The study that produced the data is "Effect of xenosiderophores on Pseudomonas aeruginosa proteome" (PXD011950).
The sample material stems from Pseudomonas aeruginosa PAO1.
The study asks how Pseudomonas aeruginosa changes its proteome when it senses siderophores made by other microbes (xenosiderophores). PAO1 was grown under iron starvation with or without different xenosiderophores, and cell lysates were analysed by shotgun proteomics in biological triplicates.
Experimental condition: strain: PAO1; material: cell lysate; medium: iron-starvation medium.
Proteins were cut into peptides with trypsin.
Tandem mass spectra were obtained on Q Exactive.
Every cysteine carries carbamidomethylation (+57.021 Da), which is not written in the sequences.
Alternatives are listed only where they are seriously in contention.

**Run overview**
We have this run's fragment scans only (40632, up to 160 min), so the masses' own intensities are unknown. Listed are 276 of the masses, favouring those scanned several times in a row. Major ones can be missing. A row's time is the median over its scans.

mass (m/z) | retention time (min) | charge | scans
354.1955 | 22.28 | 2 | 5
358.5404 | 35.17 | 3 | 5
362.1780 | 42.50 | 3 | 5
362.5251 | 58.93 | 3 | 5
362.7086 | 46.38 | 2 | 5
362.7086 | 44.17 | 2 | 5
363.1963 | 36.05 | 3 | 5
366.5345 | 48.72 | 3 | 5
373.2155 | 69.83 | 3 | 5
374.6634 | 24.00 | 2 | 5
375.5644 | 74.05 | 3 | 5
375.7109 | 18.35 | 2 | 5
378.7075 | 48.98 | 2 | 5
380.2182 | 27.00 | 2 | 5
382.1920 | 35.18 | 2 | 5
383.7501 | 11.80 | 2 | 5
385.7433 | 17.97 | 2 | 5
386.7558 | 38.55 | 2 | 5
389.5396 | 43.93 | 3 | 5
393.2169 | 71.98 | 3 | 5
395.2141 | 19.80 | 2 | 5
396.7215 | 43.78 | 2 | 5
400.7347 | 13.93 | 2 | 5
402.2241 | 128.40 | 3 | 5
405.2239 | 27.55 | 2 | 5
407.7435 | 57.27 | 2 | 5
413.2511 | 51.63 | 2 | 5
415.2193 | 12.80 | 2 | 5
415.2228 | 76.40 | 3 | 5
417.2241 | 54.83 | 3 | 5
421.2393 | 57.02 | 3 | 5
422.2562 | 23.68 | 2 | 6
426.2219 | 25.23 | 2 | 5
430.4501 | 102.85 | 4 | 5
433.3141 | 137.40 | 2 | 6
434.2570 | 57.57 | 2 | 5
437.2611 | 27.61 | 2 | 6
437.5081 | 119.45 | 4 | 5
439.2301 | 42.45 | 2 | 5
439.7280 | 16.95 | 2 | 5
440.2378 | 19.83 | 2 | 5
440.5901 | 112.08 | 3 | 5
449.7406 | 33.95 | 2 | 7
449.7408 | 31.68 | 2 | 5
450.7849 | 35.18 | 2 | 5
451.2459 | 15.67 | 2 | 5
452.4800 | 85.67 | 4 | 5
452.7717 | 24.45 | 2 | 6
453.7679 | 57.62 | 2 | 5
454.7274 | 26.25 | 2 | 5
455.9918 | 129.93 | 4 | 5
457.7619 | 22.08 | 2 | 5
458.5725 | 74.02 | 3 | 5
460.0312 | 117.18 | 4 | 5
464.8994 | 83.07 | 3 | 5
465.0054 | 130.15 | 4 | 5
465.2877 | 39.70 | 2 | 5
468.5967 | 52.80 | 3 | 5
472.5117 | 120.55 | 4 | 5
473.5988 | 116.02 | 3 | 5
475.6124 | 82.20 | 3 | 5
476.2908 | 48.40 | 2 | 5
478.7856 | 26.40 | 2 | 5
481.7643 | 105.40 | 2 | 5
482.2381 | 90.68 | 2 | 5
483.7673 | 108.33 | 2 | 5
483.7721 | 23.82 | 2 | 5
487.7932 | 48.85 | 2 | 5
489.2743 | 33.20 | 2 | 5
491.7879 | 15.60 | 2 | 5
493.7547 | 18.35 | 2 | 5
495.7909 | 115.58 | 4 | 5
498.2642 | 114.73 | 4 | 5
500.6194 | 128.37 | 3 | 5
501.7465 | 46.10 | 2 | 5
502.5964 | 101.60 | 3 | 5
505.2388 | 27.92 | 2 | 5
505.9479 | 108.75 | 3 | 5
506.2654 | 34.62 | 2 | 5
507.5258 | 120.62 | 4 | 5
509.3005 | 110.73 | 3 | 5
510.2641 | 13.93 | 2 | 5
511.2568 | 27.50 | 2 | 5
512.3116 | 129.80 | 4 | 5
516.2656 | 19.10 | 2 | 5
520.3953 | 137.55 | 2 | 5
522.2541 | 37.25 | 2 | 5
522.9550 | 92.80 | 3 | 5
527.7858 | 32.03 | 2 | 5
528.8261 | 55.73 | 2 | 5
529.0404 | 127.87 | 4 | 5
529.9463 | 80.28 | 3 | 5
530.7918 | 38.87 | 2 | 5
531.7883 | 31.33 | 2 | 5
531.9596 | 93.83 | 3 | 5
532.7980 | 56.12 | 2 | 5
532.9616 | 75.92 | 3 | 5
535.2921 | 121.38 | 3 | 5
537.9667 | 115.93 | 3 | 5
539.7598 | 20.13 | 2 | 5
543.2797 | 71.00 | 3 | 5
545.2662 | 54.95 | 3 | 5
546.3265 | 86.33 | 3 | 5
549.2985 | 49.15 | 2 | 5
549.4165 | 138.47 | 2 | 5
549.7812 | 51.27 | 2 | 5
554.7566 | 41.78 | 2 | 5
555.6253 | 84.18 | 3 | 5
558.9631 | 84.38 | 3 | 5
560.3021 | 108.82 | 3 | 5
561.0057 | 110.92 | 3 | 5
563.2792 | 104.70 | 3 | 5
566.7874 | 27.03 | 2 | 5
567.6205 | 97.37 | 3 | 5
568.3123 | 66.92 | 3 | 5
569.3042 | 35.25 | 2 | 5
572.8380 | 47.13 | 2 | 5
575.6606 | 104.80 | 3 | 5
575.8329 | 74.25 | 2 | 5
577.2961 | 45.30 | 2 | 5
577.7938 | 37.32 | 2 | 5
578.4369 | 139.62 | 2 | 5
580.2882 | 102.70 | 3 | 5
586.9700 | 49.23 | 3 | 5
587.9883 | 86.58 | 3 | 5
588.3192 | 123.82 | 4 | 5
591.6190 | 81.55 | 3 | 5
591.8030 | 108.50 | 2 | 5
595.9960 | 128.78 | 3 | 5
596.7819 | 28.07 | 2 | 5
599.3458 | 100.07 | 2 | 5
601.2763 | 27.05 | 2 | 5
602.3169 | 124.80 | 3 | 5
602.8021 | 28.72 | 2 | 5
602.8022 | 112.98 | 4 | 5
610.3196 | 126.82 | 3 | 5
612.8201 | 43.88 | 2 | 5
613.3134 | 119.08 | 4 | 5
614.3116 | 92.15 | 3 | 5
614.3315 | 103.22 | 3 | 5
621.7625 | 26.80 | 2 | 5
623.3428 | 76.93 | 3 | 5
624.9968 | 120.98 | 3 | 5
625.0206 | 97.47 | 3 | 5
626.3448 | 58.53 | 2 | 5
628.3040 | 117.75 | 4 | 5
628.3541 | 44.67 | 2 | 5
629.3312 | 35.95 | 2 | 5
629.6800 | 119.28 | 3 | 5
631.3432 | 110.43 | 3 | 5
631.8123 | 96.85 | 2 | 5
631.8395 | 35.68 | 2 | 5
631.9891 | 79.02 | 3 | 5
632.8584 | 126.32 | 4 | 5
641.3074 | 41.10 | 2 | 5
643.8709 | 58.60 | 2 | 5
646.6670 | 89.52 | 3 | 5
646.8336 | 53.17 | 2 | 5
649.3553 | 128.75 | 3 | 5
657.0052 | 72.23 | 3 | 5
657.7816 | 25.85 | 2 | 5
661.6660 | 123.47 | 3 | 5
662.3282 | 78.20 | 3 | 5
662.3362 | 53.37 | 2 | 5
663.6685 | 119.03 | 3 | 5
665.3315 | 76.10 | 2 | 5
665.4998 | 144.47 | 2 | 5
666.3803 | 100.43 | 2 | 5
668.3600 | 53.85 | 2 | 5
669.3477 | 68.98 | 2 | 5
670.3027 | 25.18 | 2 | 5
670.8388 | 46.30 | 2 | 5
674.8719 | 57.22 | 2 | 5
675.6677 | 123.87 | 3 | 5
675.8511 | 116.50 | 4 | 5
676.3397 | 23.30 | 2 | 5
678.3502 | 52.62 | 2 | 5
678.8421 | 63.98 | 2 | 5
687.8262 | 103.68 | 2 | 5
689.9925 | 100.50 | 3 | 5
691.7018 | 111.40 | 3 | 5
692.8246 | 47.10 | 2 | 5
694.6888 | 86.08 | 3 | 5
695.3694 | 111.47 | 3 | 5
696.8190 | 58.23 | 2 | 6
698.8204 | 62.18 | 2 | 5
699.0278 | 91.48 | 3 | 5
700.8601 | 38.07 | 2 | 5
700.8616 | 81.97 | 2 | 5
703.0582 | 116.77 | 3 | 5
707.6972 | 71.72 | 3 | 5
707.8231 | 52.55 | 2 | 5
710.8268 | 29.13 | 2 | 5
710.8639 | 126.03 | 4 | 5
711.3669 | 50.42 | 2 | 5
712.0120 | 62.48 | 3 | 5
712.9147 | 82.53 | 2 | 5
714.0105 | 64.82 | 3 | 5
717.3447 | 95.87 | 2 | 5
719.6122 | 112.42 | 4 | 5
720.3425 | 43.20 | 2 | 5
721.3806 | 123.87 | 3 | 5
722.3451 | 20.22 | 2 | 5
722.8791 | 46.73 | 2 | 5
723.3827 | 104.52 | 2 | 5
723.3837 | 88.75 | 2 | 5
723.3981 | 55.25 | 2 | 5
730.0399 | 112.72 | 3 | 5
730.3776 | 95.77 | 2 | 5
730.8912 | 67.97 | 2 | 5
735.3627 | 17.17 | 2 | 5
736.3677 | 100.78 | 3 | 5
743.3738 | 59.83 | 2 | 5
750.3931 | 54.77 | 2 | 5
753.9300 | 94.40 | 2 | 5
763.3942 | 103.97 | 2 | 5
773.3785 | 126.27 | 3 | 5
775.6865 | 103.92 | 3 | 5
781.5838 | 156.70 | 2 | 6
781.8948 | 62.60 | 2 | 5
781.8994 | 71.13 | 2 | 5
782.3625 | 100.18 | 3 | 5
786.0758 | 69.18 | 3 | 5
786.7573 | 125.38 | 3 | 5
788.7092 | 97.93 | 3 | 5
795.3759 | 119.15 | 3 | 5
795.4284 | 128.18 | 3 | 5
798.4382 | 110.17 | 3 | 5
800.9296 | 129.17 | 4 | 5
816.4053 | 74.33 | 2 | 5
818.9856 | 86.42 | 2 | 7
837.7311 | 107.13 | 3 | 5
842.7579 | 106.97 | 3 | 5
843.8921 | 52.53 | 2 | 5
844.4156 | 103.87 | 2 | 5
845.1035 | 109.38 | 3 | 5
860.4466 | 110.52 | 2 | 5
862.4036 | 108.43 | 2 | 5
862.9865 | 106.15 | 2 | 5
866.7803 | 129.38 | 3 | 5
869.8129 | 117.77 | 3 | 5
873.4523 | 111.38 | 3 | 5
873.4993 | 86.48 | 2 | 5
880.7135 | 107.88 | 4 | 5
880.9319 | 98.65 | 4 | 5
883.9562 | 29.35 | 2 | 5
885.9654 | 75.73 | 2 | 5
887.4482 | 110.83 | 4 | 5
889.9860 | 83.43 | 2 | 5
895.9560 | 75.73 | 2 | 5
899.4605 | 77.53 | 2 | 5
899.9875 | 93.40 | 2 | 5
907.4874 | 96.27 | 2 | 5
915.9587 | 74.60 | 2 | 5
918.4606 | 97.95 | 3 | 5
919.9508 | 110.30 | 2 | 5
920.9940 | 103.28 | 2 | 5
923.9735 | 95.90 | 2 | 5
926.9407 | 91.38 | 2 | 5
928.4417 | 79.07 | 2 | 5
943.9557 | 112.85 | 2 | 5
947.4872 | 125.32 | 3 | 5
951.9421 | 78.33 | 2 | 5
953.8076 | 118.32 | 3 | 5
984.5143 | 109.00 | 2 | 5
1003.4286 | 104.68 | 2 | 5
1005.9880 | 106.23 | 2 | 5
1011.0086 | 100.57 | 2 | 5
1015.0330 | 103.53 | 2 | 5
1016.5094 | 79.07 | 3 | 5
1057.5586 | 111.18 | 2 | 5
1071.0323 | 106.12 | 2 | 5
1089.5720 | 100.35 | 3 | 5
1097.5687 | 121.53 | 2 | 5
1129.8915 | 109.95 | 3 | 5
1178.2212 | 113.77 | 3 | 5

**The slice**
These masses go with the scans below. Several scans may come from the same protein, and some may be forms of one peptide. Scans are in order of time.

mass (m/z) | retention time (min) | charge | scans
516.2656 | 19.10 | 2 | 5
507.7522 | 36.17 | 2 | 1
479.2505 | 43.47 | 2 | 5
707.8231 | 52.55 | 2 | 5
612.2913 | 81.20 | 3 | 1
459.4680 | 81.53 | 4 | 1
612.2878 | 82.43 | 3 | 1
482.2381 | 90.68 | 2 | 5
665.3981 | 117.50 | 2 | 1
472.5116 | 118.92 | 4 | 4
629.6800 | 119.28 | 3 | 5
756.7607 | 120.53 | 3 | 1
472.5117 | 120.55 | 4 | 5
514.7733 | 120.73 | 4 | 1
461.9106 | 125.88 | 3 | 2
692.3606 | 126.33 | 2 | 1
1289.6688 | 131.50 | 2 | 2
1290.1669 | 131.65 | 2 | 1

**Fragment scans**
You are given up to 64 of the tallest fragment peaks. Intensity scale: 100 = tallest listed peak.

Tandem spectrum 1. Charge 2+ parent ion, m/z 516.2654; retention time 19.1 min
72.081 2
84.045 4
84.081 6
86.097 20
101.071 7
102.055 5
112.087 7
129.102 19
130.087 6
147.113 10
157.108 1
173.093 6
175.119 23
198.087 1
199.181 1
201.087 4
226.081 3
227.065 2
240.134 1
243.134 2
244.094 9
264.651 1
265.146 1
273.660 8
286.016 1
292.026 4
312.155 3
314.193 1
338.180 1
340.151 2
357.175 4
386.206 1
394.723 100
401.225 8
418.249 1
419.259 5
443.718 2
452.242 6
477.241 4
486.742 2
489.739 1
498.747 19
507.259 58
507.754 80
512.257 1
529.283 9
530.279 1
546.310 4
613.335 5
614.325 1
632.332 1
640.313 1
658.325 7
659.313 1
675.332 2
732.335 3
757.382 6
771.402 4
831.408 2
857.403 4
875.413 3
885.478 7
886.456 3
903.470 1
Explained peaks: imm(E-H2O) = 84.045, imm(L/I) = 86.097, a1 = 101.071, imm(E) = 102.055, imm(R-NH3) = 112.087, y1-H2O = 157.108, y1 = 175.119, b2-H2O = 226.081, b2-NH3 = 227.065, internal LE = 243.134, b2 = 244.094, y4-H2O 2+ = 264.651, y4-NH3 2+ = 265.146, y4 2+ = 273.660, y2-NH3 = 314.193, y5 2+ = 338.180, b3-NH3 = 340.151, b3 = 357.175, y6-NH3 2+ = 386.206, y6 2+ = 394.723, y3-NH3 = 401.225, y3 = 418.249, y7-NH3 2+ = 443.718, y7 2+ = 452.242, prec-H2O 2+ = 507.259, prec-NH3 2+ = 507.754, y4-NH3 = 529.283, y4 = 546.310, y5-NH3 = 658.325, y6-NH3 = 771.402, b7 = 857.403, y7 = 903.470
Candidate: QDLEQSRR
ID confidence: firm
Close rivals: none in contention

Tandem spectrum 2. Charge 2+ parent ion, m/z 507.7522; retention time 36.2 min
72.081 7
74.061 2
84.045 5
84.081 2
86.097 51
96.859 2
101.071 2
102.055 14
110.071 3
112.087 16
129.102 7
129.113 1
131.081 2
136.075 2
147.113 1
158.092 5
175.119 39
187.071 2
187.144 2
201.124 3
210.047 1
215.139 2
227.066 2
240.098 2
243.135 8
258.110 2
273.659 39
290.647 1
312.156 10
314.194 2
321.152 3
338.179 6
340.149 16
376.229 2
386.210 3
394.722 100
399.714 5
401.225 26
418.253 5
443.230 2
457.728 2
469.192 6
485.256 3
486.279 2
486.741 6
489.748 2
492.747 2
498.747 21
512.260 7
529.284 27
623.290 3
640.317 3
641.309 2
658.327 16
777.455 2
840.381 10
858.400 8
Relative to scan 1, this peptide measures about 17.03 Da lighter. Shared peaks include that scan's y1, y3, y4 2+, y5 2+ and y6 2+. Shifted by that mass: that scan's b2 to 227.066, b3 to 340.149, b7 to 840.381.
Explained peaks: a1 = 84.045, imm(L/I) = 86.097, imm(Q) = 101.071, imm(E) = 102.055, imm(R-NH3) = 112.087, imm(R) = 129.113, y1-NH3 = 158.092, y1 = 175.119, internal LE-CO = 215.139, b2 = 227.066, internal EQ-H2O = 240.098, internal LE = 243.135, internal EQ = 258.110, y4 2+ = 273.659, a3 = 312.156, y2-NH3 = 314.194, y5 2+ = 338.179, b3 = 340.149, y6-NH3 2+ = 386.210, y6 2+ = 394.722, y3-NH3 = 401.225, y3 = 418.253, y7-H2O 2+ = 443.230, b4 = 469.192, prec-H2O 2+ = 498.747, y4-NH3 = 529.284, y5-NH3 = 658.327, b7 = 840.381
Candidate: (pyro)-QDLEQSRR
ID confidence: good
Close rivals: none in contention

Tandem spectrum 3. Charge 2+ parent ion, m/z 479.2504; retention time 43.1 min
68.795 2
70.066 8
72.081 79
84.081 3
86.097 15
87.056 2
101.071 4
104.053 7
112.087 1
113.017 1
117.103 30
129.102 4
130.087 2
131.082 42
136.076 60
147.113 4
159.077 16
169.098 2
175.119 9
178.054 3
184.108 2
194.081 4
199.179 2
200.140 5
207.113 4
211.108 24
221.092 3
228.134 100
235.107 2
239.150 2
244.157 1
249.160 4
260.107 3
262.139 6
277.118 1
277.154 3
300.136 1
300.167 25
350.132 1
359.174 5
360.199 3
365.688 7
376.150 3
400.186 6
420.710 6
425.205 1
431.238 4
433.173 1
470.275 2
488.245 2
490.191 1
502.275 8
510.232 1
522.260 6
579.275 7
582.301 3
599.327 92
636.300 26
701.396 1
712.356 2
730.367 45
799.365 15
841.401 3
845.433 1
Explained peaks: imm(P) = 70.066, imm(V) = 72.081, imm(Q) = 101.071, imm(M) = 104.053, imm(R-NH3) = 112.087, internal PA = 169.098, y1 = 175.119, a2 = 200.140, b2-NH3 = 211.108, b2 = 228.134, internal QM = 260.107, internal MPA = 300.136, y6 2+ = 300.167, b3 = 359.174, y3 = 360.199, y7 2+ = 365.688, y4 = 431.238, y5 = 502.275, y6-NH3 = 582.301, y6 = 599.327, y7 = 730.367, y8-NH3 = 841.401
Candidate: VQMPAAGQR
ID confidence: firm
Close rivals: none in contention

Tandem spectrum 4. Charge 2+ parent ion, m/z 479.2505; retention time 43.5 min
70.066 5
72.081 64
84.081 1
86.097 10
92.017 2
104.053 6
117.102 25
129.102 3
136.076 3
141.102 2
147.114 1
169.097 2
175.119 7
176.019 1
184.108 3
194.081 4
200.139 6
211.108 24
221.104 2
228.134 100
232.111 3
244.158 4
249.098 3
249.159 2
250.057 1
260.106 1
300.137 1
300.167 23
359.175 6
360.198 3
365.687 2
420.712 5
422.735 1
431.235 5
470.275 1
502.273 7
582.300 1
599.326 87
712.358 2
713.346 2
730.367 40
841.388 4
Same precursor as scan 3 and at about the same time. Shared peaks include that scan's y1, y3, y4, y5, y6, y6 2+, y7 and y7 2+.
Explained peaks: imm(P) = 70.066, imm(V) = 72.081, imm(M) = 104.053, internal PA-CO = 141.102, internal PA = 169.097, y1 = 175.119, a2 = 200.139, b2-NH3 = 211.108, b2 = 228.134, internal QM-CO = 232.111, internal QM = 260.106, internal MPA = 300.137, y6 2+ = 300.167, b3 = 359.175, y3 = 360.198, y7 2+ = 365.687, y4 = 431.235, y5 = 502.273, y6-NH3 = 582.300, y6 = 599.326, y7-NH3 = 713.346, y7 = 730.367
Candidate: VQMPAAGQR
ID confidence: firm
Close rivals: none in contention

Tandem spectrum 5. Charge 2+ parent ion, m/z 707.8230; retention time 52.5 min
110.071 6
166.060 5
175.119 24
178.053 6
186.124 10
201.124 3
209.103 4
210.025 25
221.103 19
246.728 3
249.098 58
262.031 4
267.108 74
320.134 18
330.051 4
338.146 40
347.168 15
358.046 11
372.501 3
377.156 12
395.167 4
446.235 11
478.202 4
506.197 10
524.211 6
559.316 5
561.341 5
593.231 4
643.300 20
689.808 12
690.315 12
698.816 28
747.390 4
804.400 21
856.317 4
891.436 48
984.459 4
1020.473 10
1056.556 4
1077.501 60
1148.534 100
Explained peaks: imm(H) = 110.071, y1 = 175.119, internal HA = 209.103, b2-H2O = 249.098, b2 = 267.108, b3-H2O = 320.134, b3 = 338.146, y3 = 347.168, b4-H2O = 377.156, b4 = 395.167, y4 = 446.235, b5-H2O = 506.197, b5 = 524.211, y5 = 559.316, b6-H2O = 593.231, y13 2+ = 643.300, prec-H2O 2+ = 698.816, y7 = 747.390, y8 = 804.400, b9 = 856.317, y9 = 891.436, y10 = 1020.473, y11 = 1077.501, y12 = 1148.534
Candidate: EHAGESGGMIVGDR
ID confidence: firm
Close rivals: none in contention

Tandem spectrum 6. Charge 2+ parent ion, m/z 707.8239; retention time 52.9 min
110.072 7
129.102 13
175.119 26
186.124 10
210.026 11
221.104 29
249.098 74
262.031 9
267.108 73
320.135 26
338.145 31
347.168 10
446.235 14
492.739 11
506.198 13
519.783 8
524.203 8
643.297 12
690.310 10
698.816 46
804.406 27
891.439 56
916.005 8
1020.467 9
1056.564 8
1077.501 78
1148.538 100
The same precursor as scan 5 and at about the same time. The peaks in common include scan 5's y3, y4, y8, y9, y10, y11, y12 and y13 2+.
Explained peaks: imm(H) = 110.072, y1 = 175.119, b2-H2O = 249.098, b2 = 267.108, b3-H2O = 320.135, b3 = 338.145, y3 = 347.168, y4 = 446.235, b5-H2O = 506.198, b5 = 524.203, y13 2+ = 643.297, prec-H2O 2+ = 698.816, y8 = 804.406, y9 = 891.439, y10 = 1020.467, y11 = 1077.501, y12 = 1148.538
Candidate: EHAGESGGMIVGDR
ID confidence: firm
Close rivals: none in contention

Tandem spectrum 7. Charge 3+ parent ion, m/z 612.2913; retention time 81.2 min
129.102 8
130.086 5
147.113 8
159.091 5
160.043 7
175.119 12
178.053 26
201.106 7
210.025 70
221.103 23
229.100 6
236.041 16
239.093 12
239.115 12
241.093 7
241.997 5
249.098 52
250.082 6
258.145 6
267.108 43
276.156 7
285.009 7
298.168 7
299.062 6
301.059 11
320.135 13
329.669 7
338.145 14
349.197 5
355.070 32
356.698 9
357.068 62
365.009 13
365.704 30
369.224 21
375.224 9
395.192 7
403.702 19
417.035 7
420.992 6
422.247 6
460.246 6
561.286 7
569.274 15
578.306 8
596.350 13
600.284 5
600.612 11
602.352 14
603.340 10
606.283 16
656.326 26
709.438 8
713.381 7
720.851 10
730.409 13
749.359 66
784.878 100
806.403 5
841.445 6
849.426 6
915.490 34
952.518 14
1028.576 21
Against scan 6, this peptide measures about 420.22 Da heavier. Recurring here: that scan's b2, b3 and y1.
Explained peaks: y1 = 175.119, a2 = 239.115, b2-H2O = 249.098, b2 = 267.108, y4 2+ = 298.168, b3-H2O = 320.135, b3 = 338.145, y16 3+ = 569.274, y4-NH3 = 578.306, prec-H2O 3+ = 606.283, y12 2+ = 656.326, y13 2+ = 720.851, y14 2+ = 749.359, y15 2+ = 784.878, y7-NH3 = 849.426
Candidate: EHAGESGGMIVGDRYTR
ID confidence: good
Close rivals: none in contention
Further peaks fit a co-eluting peptide: HTKPNPMLGQQGGIVEK, 3+, precursor 611.99. Ions: y1 = 147.113, y2 = 276.156, y3 = 375.224, y6 = 602.352, y7 = 730.409, y9 = 915.490, y10 = 1028.576

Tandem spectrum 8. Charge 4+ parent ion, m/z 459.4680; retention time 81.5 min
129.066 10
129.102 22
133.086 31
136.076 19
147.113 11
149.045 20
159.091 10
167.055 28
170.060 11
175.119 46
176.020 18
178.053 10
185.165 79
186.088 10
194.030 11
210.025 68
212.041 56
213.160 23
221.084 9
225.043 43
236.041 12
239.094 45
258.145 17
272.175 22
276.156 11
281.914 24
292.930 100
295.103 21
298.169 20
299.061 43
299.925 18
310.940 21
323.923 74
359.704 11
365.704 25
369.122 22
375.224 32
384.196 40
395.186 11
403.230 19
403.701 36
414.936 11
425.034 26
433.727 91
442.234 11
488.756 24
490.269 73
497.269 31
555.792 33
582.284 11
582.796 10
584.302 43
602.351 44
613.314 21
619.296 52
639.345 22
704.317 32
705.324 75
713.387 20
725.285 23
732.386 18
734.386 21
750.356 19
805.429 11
Explained peaks: imm(Y) = 136.076, y1 = 175.119, y4 2+ = 298.169, y6 2+ = 384.196, y7 2+ = 433.727, y8 2+ = 490.269, y9 2+ = 555.792, y10 2+ = 584.302, b8 = 725.285, y6-NH3 = 750.356
Candidate: EHAGESGGMIVGDRYTR
ID confidence: good
Close rivals: none in contention

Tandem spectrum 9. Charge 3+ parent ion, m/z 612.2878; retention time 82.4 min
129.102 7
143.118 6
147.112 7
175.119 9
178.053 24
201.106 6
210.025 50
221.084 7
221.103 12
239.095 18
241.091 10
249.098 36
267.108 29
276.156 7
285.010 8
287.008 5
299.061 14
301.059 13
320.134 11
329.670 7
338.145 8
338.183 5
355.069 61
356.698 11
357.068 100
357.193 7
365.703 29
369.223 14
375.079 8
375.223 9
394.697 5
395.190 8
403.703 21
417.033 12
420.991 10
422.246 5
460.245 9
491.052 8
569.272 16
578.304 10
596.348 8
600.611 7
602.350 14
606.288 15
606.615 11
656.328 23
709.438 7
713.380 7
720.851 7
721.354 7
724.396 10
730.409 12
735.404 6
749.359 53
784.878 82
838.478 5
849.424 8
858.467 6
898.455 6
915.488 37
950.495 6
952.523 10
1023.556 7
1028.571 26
The same precursor as scan 7. Shared peaks include scan 7's b2, b3, y1, y12 2+, y13 2+, y14 2+, y15 2+ and y16 3+.
Explained peaks: y1 = 175.119, b2-H2O = 249.098, b2 = 267.108, b3-H2O = 320.134, b3 = 338.145, y16 3+ = 569.272, y4-NH3 = 578.304, prec-H2O 3+ = 606.288, prec-NH3 3+ = 606.615, y12 2+ = 656.328, y13 2+ = 720.851, y13 2+ isotope = 721.354, y14 2+ = 749.359, y15 2+ = 784.878, y7-NH3 = 849.424
Candidate: EHAGESGGMIVGDRYTR
ID confidence: good
Close rivals: none in contention
Further peaks fit a co-eluting peptide: HTKPNPMLGQQGGIVEK, 3+, precursor 611.99. Ions: y1 = 147.112, y2 = 276.156, y3 = 375.223, y6 = 602.350, y7 = 730.409, y8 = 858.467, y9 = 915.488, y10 = 1028.571

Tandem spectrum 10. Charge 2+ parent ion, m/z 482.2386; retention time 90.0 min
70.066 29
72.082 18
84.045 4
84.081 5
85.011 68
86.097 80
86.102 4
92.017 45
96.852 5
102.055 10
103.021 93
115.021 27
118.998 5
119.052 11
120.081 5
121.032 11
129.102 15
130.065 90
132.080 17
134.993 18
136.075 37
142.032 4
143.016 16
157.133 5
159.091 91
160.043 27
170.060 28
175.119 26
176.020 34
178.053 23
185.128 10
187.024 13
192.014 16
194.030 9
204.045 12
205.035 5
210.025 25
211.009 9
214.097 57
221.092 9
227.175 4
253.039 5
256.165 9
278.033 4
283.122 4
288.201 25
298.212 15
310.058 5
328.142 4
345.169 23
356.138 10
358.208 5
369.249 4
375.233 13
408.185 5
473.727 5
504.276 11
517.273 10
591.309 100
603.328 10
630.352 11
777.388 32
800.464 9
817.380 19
Explained peaks: imm(E-H2O) = 84.045, imm(L/I) = 86.097, imm(E) = 102.055, imm(W) = 159.091, y1 = 175.119, y2 = 288.201, a2 = 345.169, y3-NH3 = 358.208, y3 = 375.233, prec-NH3 2+ = 473.727, y4 = 504.276, y5 = 591.309, y6 = 777.388
Candidate: WWSESLR
ID confidence: firm
Close rivals: none in contention

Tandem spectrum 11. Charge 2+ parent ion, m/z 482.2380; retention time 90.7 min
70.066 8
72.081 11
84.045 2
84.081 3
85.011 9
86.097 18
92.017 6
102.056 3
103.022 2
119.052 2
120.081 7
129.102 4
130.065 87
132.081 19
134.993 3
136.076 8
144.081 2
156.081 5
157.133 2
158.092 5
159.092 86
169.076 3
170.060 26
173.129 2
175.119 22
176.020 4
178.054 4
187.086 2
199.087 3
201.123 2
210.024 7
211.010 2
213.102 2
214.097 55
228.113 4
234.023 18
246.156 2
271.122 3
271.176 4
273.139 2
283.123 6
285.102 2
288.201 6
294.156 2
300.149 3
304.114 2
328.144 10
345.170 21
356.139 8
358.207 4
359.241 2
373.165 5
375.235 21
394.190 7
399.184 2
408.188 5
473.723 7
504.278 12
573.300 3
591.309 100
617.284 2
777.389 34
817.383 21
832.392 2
Same precursor as scan 10. Shared peaks include that scan's y1, y2, y3, y4, y5 and y6.
Explained peaks: imm(E-H2O) = 84.045, imm(L/I) = 86.097, imm(E) = 102.056, y1-NH3 = 158.092, imm(W) = 159.092, internal SL-CO = 173.129, y1 = 175.119, internal SL = 201.123, y2-NH3 = 271.176, y2 = 288.201, internal SES = 304.114, a2 = 345.170, y3-NH3 = 358.207, b2 = 373.165, y3 = 375.235, prec-NH3 2+ = 473.723, y4 = 504.278, y5-H2O = 573.300, y5 = 591.309, y6 = 777.389
Candidate: WWSESLR
ID confidence: firm
Close rivals: none in contention

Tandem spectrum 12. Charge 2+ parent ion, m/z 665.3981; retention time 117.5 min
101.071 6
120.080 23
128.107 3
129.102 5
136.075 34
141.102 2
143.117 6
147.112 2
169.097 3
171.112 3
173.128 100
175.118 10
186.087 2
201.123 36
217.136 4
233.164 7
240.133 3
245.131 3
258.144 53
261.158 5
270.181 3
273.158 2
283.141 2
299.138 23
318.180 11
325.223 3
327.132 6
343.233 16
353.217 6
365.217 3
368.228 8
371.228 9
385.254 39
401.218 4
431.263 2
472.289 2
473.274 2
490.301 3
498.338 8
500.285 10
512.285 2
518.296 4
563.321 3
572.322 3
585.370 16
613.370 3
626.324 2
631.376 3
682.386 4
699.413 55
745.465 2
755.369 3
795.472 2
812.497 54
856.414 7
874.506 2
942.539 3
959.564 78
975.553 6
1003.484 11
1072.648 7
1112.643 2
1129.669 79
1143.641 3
Explained peaks: imm(F) = 120.080, internal GL-CO = 143.117, internal GL = 171.112, a2 = 173.128, y1 = 175.118, b2 = 201.123, internal LF-CO = 233.164, b3-H2O = 240.133, b3 = 258.144, internal LF = 261.158, internal VGL = 270.181, internal GLF = 318.180, a4 = 343.233, b4-H2O = 353.217, y3-NH3 = 368.228, b4 = 371.228, y3 = 385.254, internal GLFI = 431.263, a5 = 490.301, y4 = 498.338, b5-H2O = 500.285, b5 = 518.296, y5 = 585.370, b6-H2O = 613.370, b6 = 631.376, y6-NH3 = 682.386, y6 = 699.413, y7-NH3 = 795.472, y7 = 812.497, y8-NH3 = 942.539, y8 = 959.564, y9 = 1072.648, y10-NH3 = 1112.643, y10 = 1129.669
Candidate: TVGLFINSIPLR
ID confidence: firm
Close rivals: none in contention
Further peaks fit a co-eluting peptide: YYFTENFFAK, 2+, precursor 665.31. Ions: y1 = 147.112, b2 = 327.132, y3 = 365.217, y4 = 512.285, y5 = 626.324, y6 = 755.369, y7 = 856.414, y8 = 1003.484

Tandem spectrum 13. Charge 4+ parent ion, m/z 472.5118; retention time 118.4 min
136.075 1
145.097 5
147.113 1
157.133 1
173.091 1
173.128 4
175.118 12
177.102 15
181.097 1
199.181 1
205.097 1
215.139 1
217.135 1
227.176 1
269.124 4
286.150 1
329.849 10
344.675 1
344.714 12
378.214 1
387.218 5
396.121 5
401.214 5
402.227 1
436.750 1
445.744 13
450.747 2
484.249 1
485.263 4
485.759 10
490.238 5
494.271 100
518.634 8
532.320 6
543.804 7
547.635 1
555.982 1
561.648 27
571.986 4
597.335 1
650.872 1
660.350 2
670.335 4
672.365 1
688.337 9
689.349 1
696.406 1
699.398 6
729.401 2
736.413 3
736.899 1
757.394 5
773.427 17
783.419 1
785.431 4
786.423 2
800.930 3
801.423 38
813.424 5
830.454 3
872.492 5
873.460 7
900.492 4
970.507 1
Explained peaks: y1 = 175.118, a2 = 177.102, b2 = 205.097, internal TL = 215.139, internal ER = 286.150, y8 3+ = 329.849, b6 2+ = 344.675, y5 2+ = 344.714, b7 2+ = 401.214, y6 2+ = 402.227, y7 2+ = 445.744, b8 2+ = 450.747, internal ERPT = 484.249, y8-H2O 2+ = 485.263, y8-NH3 2+ = 485.759, b4 = 490.238, y8 2+ = 494.271, y13 3+ = 518.634, y4 = 532.320, y9 2+ = 543.804, y14 3+ = 561.648, y11 2+ = 650.872, b6-H2O = 670.335, b6 = 688.337, y12 2+ = 699.398, a7 = 773.427, b7-H2O = 783.419, y6-H2O = 785.431, y6-NH3 = 786.423, b7 = 801.423, a8 = 872.492, y7-NH3 = 873.460, b8 = 900.492, y8-NH3 = 970.507
Candidate: GFERPTLVPSDRPFLR
ID confidence: firm
Close rivals: none in contention

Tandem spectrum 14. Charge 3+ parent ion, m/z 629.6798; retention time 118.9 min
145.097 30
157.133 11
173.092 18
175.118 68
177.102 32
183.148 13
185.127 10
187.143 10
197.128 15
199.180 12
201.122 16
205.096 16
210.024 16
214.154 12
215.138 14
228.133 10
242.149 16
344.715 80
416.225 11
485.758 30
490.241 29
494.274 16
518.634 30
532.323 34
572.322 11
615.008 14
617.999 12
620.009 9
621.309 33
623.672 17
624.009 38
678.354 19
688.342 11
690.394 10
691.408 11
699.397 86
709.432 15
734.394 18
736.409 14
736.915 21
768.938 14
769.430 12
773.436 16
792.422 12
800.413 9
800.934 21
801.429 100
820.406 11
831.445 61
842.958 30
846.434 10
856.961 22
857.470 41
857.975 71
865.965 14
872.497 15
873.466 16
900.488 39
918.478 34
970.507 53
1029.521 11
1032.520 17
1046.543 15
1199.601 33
Same neutral mass as scan 13, at another charge. Shared peaks include scan 13's b7, b8, y1, y4, y5 2+, y8 2+, y12 2+ and y13 3+.
Explained peaks: y1 = 175.118, a2 = 177.102, internal TL-CO = 187.143, internal VP = 197.128, b2 = 205.096, internal TL = 215.138, y5 2+ = 344.715, y8-NH3 2+ = 485.758, b4 = 490.241, y8 2+ = 494.274, y13 3+ = 518.634, y4 = 532.323, prec-H2O 3+ = 623.672, prec-NH3 3+ = 624.009, b12 2+ = 678.354, b6 = 688.342, y12-H2O 2+ = 690.394, y12 2+ = 699.397, y13-NH3 2+ = 768.938, b14 2+ = 800.413, b7 = 801.429, b15 2+ = 856.961, b15 2+ isotope = 857.470, b15 2+ 2nd isotope = 857.975, a8 = 872.497, y7-NH3 = 873.466, b8 = 900.488, y8-NH3 = 970.507, b11 = 1199.601
Candidate: GFERPTLVPSDRPFLR
ID confidence: firm
Close rivals: none in contention

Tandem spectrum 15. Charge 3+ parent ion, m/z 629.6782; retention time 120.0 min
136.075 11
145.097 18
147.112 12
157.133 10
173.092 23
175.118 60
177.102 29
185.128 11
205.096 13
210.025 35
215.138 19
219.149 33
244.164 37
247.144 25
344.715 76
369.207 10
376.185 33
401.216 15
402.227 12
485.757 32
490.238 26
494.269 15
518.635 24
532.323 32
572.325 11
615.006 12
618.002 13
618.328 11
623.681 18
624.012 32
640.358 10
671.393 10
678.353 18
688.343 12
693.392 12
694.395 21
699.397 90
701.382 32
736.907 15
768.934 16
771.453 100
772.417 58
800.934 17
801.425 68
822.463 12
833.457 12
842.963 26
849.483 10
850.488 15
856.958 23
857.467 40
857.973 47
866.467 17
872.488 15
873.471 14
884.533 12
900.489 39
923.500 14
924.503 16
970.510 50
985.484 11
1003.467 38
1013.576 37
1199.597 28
Same precursor as scan 14. Recurring here: scan 14's b12 2+, b15 2+, y1, y4, y5 2+, y8 2+, y12 2+ and y13 3+.
Explained peaks: y1 = 175.118, a2 = 177.102, b2 = 205.096, internal TL = 215.138, y5 2+ = 344.715, b7 2+ = 401.216, y6 2+ = 402.227, y8-NH3 2+ = 485.757, b4 = 490.238, y8 2+ = 494.269, y13 3+ = 518.635, y4 = 532.323, prec-H2O 3+ = 623.681, prec-H2O 3+ isotope = 624.012, y5-NH3 = 671.393, b12 2+ = 678.353, b6 = 688.343, y12 2+ = 699.397, y13-NH3 2+ = 768.934, b7 = 801.425, y14-NH3 2+ = 833.457, b15 2+ = 856.958, b15 2+ isotope = 857.467, b15 2+ 2nd isotope = 857.973, b8 = 900.489, y8-NH3 = 970.510, b11 = 1199.597
Candidate: GFERPTLVPSDRPFLR
ID confidence: firm
Close rivals: none in contention

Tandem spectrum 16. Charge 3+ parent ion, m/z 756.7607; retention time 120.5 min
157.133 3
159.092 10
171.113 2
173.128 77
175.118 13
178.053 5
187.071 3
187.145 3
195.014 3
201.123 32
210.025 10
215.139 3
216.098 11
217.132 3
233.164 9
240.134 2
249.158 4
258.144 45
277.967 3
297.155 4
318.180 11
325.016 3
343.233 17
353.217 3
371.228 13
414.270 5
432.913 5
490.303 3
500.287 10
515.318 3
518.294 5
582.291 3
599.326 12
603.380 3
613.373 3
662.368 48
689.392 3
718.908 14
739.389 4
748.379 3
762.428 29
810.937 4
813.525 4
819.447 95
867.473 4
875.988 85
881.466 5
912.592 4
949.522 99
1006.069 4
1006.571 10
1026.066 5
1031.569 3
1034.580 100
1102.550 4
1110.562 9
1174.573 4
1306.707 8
Compared with scan 12, the neutral mass is about 938.48 Da heavier. Recurring here: that scan's b2, b3, b4, b5 and y1.
Explained peaks: internal GL = 171.113, a2 = 173.128, y1 = 175.118, b2 = 201.123, b3-H2O = 240.134, b3 = 258.144, internal PAAG = 297.155, internal GLF = 318.180, a4 = 343.233, b4-H2O = 353.217, b4 = 371.228, a5 = 490.303, b5-H2O = 500.287, b5 = 518.294, y6 = 599.326, b6-H2O = 613.373, y12 2+ = 662.368, y13 2+ = 718.908, y14 2+ = 762.428, y15-NH3 2+ = 810.937, y15 2+ = 819.447, y16-NH3 2+ = 867.473, y16 2+ = 875.988, y17 2+ = 949.522, y18 2+ = 1006.069, y18 2+ isotope = 1006.571, y19-NH3 2+ = 1026.066, y19 2+ = 1034.580, y12-NH3 = 1306.707
Candidate: TVGLFINSIPLRVQMPAAGQR
ID confidence: firm
Close rivals: none in contention

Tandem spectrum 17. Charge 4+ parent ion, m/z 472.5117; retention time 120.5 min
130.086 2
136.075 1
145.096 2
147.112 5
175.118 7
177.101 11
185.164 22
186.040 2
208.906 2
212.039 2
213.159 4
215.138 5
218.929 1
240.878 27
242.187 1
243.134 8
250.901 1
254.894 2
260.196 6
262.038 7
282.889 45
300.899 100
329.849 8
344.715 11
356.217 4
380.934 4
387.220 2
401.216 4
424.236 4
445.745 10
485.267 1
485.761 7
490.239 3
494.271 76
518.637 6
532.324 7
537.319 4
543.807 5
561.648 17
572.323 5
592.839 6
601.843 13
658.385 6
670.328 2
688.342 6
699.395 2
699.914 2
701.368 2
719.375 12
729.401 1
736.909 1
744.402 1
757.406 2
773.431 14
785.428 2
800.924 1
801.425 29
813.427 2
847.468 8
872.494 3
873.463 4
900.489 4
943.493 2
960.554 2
The same neutral mass as scan 14, at another charge, but 2 min later. Recurring here: scan 14's b7, b8, y1, y4, y5 2+, y8 2+, y12 2+ and y13 3+.
Explained peaks: y1 = 175.118, a2 = 177.101, y8 3+ = 329.849, y5 2+ = 344.715, b7 2+ = 401.216, y7 2+ = 445.745, y8-H2O 2+ = 485.267, y8-NH3 2+ = 485.761, b4 = 490.239, y8 2+ = 494.271, y13 3+ = 518.637, y4 = 532.324, y9 2+ = 543.807, y14 3+ = 561.648, b6-H2O = 670.328, b6 = 688.342, y12 2+ = 699.395, a7 = 773.431, b7 = 801.425, a8 = 872.494, y7-NH3 = 873.463, b8 = 900.489
Candidate: GFERPTLVPSDRPFLR
ID confidence: firm
Close rivals: none in contention

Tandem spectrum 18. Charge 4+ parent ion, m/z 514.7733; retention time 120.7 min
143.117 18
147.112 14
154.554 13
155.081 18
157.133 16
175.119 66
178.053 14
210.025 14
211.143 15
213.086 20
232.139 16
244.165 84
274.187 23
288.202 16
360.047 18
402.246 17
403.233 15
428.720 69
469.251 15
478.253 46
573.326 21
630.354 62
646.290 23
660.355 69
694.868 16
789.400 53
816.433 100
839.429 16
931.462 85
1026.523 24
Explained peaks: y1 = 147.112, internal LP = 211.143, y2 = 244.165, b7 2+ = 428.720, b8-H2O 2+ = 469.251, b8 2+ = 478.253, y5 = 573.326, b5 = 646.290, y6 = 660.355, y7 = 789.400, b9 = 1026.523
Candidate: EHEHLPLVAIQESSELPK
ID confidence: firm
Close rivals: none in contention

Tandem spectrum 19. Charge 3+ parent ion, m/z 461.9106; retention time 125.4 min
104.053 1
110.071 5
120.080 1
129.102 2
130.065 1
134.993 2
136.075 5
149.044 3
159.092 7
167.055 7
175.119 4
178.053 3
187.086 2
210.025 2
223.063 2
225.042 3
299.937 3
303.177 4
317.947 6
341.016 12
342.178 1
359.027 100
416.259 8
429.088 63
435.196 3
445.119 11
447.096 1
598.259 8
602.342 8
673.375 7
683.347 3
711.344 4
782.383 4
Explained peaks: imm(Y) = 136.075, imm(W) = 159.092, y1 = 175.119, y2 = 303.177, y3 = 416.259, b3 = 435.196, b4 = 598.259, y4 = 602.342, y5 = 673.375, a5 = 683.347, b5 = 711.344, b6 = 782.383
Candidate: YRDYIAWLQR
ID confidence: firm
Close rivals: none in contention

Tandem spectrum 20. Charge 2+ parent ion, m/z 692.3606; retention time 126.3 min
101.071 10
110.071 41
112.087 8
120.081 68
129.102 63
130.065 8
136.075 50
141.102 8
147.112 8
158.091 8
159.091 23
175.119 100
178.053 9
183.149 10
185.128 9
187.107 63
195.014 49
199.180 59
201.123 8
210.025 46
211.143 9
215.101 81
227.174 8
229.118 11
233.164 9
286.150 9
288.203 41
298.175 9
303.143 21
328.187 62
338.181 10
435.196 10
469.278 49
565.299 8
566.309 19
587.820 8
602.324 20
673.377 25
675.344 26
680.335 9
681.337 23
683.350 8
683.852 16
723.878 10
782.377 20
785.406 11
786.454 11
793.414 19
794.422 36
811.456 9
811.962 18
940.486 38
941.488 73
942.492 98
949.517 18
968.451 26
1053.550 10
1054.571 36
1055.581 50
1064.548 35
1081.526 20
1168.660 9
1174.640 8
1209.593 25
Same neutral mass as scan 19, at another charge. Recurring here: that scan's b3, b6, y1 and y5.
Explained peaks: imm(Q) = 101.071, imm(R-NH3) = 112.087, imm(Y) = 136.075, y1-NH3 = 158.091, imm(W) = 159.091, y1 = 175.119, y2-NH3 = 286.150, b2-NH3 = 303.143, b3 = 435.196, y5 = 673.377, prec-H2O 2+ = 683.350, prec-NH3 2+ = 683.852, b6 = 782.377, y6 = 786.454, y7 = 949.517, b7 = 968.451, a8 = 1053.550, y8 = 1064.548, b8 = 1081.526, b9 = 1209.593
Candidate: YRDYIAWLQR
ID confidence: firm
Close rivals: none in contention

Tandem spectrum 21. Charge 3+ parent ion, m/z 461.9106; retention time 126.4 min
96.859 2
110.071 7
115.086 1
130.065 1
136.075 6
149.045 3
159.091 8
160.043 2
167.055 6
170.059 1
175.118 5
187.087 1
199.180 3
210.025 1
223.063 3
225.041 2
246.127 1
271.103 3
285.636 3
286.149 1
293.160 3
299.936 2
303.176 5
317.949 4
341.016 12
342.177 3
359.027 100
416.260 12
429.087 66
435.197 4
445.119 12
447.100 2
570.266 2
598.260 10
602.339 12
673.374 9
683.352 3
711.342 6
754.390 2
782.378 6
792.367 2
The same precursor as scan 19. The peaks in common include that scan's b4, b5, b6, y1, y2, y3, y4 and y5.
Explained peaks: imm(Y) = 136.075, imm(W) = 159.091, y1 = 175.118, y2-NH3 = 286.149, y4-NH3 2+ = 293.160, y2 = 303.176, y3 = 416.260, b3 = 435.197, a4 = 570.266, b4 = 598.260, y4 = 602.339, y5 = 673.374, a5 = 683.352, b5 = 711.342, a6 = 754.390, b6 = 782.378
Candidate: YRDYIAWLQR
ID confidence: firm
Close rivals: none in contention

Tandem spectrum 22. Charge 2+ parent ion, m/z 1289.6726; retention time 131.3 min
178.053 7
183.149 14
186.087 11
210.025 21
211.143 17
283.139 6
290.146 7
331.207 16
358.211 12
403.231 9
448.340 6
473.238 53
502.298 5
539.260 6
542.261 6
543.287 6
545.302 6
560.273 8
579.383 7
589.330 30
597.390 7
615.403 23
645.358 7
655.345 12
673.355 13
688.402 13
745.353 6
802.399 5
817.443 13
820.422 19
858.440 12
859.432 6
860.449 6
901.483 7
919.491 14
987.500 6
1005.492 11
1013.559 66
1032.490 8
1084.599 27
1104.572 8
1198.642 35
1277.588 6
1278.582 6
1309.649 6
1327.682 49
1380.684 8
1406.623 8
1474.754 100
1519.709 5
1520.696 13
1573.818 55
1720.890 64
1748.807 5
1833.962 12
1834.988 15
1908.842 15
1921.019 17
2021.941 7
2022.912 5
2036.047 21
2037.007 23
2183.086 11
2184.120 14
Explained peaks: internal PL-CO = 183.149, b2 = 186.087, internal PL = 211.143, b3 = 283.139, y2 = 290.146, internal PLF = 358.211, y3 = 403.231, internal PLFD = 473.238, y4 = 502.298, b5 = 543.287, internal PLFDS = 560.273, y5 = 589.330, y12-H2O 2+ = 655.345, internal PLFDSL = 673.355, y6 = 688.402, b7 = 745.353, y7 = 817.443, b8 = 858.440, b9-H2O = 987.500, b9 = 1005.492, y9 = 1013.559, y10 = 1084.599, b10 = 1104.572, y11 = 1198.642, y12 = 1327.682, b12 = 1380.684, y13 = 1474.754, y14 = 1573.818, y15 = 1720.890, y16 = 1833.962, y17 = 1921.019, y18 = 2036.047, y19 = 2183.086
Candidate: GQPLFDSLFVFENAPVEVSVLDR
ID confidence: good
Close rivals: none in contention

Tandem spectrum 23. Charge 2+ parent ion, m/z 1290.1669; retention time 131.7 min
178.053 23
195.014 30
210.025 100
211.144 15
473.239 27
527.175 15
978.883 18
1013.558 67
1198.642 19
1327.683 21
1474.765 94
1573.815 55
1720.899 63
Explained peaks: internal PL = 211.144, internal PLFD = 473.239, y9 = 1013.558, y11 = 1198.642, y12 = 1327.683, y13 = 1474.765, y14 = 1573.815, y15 = 1720.899
Candidate: GQPLFDSLFVFENAPVEVSVLDR picked at isotope +1
ID confidence: good
Close rivals: none in contention

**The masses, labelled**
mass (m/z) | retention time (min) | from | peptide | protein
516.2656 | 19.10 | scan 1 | QDLEQSRR | pvdL
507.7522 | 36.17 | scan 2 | (pyro)-QDLEQSRR | pvdL
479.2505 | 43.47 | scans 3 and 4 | VQMPAAGQR | pvdL
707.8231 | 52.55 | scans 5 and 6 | EHAGESGGMIVGDR | pvdL
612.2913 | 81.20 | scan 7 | EHAGESGGMIVGDRYTR | pvdL
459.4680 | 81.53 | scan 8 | EHAGESGGMIVGDRYTR | pvdL
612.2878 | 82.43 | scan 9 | EHAGESGGMIVGDRYTR | pvdL
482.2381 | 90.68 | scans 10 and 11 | WWSESLR | pvdL
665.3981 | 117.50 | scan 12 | TVGLFINSIPLR | pvdL
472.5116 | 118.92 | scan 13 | GFERPTLVPSDRPFLR | pvdL
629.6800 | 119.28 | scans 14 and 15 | GFERPTLVPSDRPFLR | pvdL
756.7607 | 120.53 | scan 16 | TVGLFINSIPLRVQMPAAGQR | pvdL
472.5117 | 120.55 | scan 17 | GFERPTLVPSDRPFLR | pvdL
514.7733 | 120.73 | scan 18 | EHEHLPLVAIQESSELPK | pvdL
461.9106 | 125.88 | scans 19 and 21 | YRDYIAWLQR | pvdL
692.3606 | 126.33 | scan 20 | YRDYIAWLQR | pvdL
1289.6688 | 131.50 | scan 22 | GQPLFDSLFVFENAPVEVSVLDR | pvdL
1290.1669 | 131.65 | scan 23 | GQPLFDSLFVFENAPVEVSVLDR picked at isotope +1 | pvdL

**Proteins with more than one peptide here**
- Scans 1, 2, 3, 4, 5, 6, 7, 8, 9, 10, 11, 12, 13, 14, 15, 16, 17, 18, 19, 20, 21, 22 and 23: 11 peptides of PvdL (pvdL, Q9I157). These scans cover residues 3421-3478, 3538-3558 and 3577-3617 of its 4342 residues.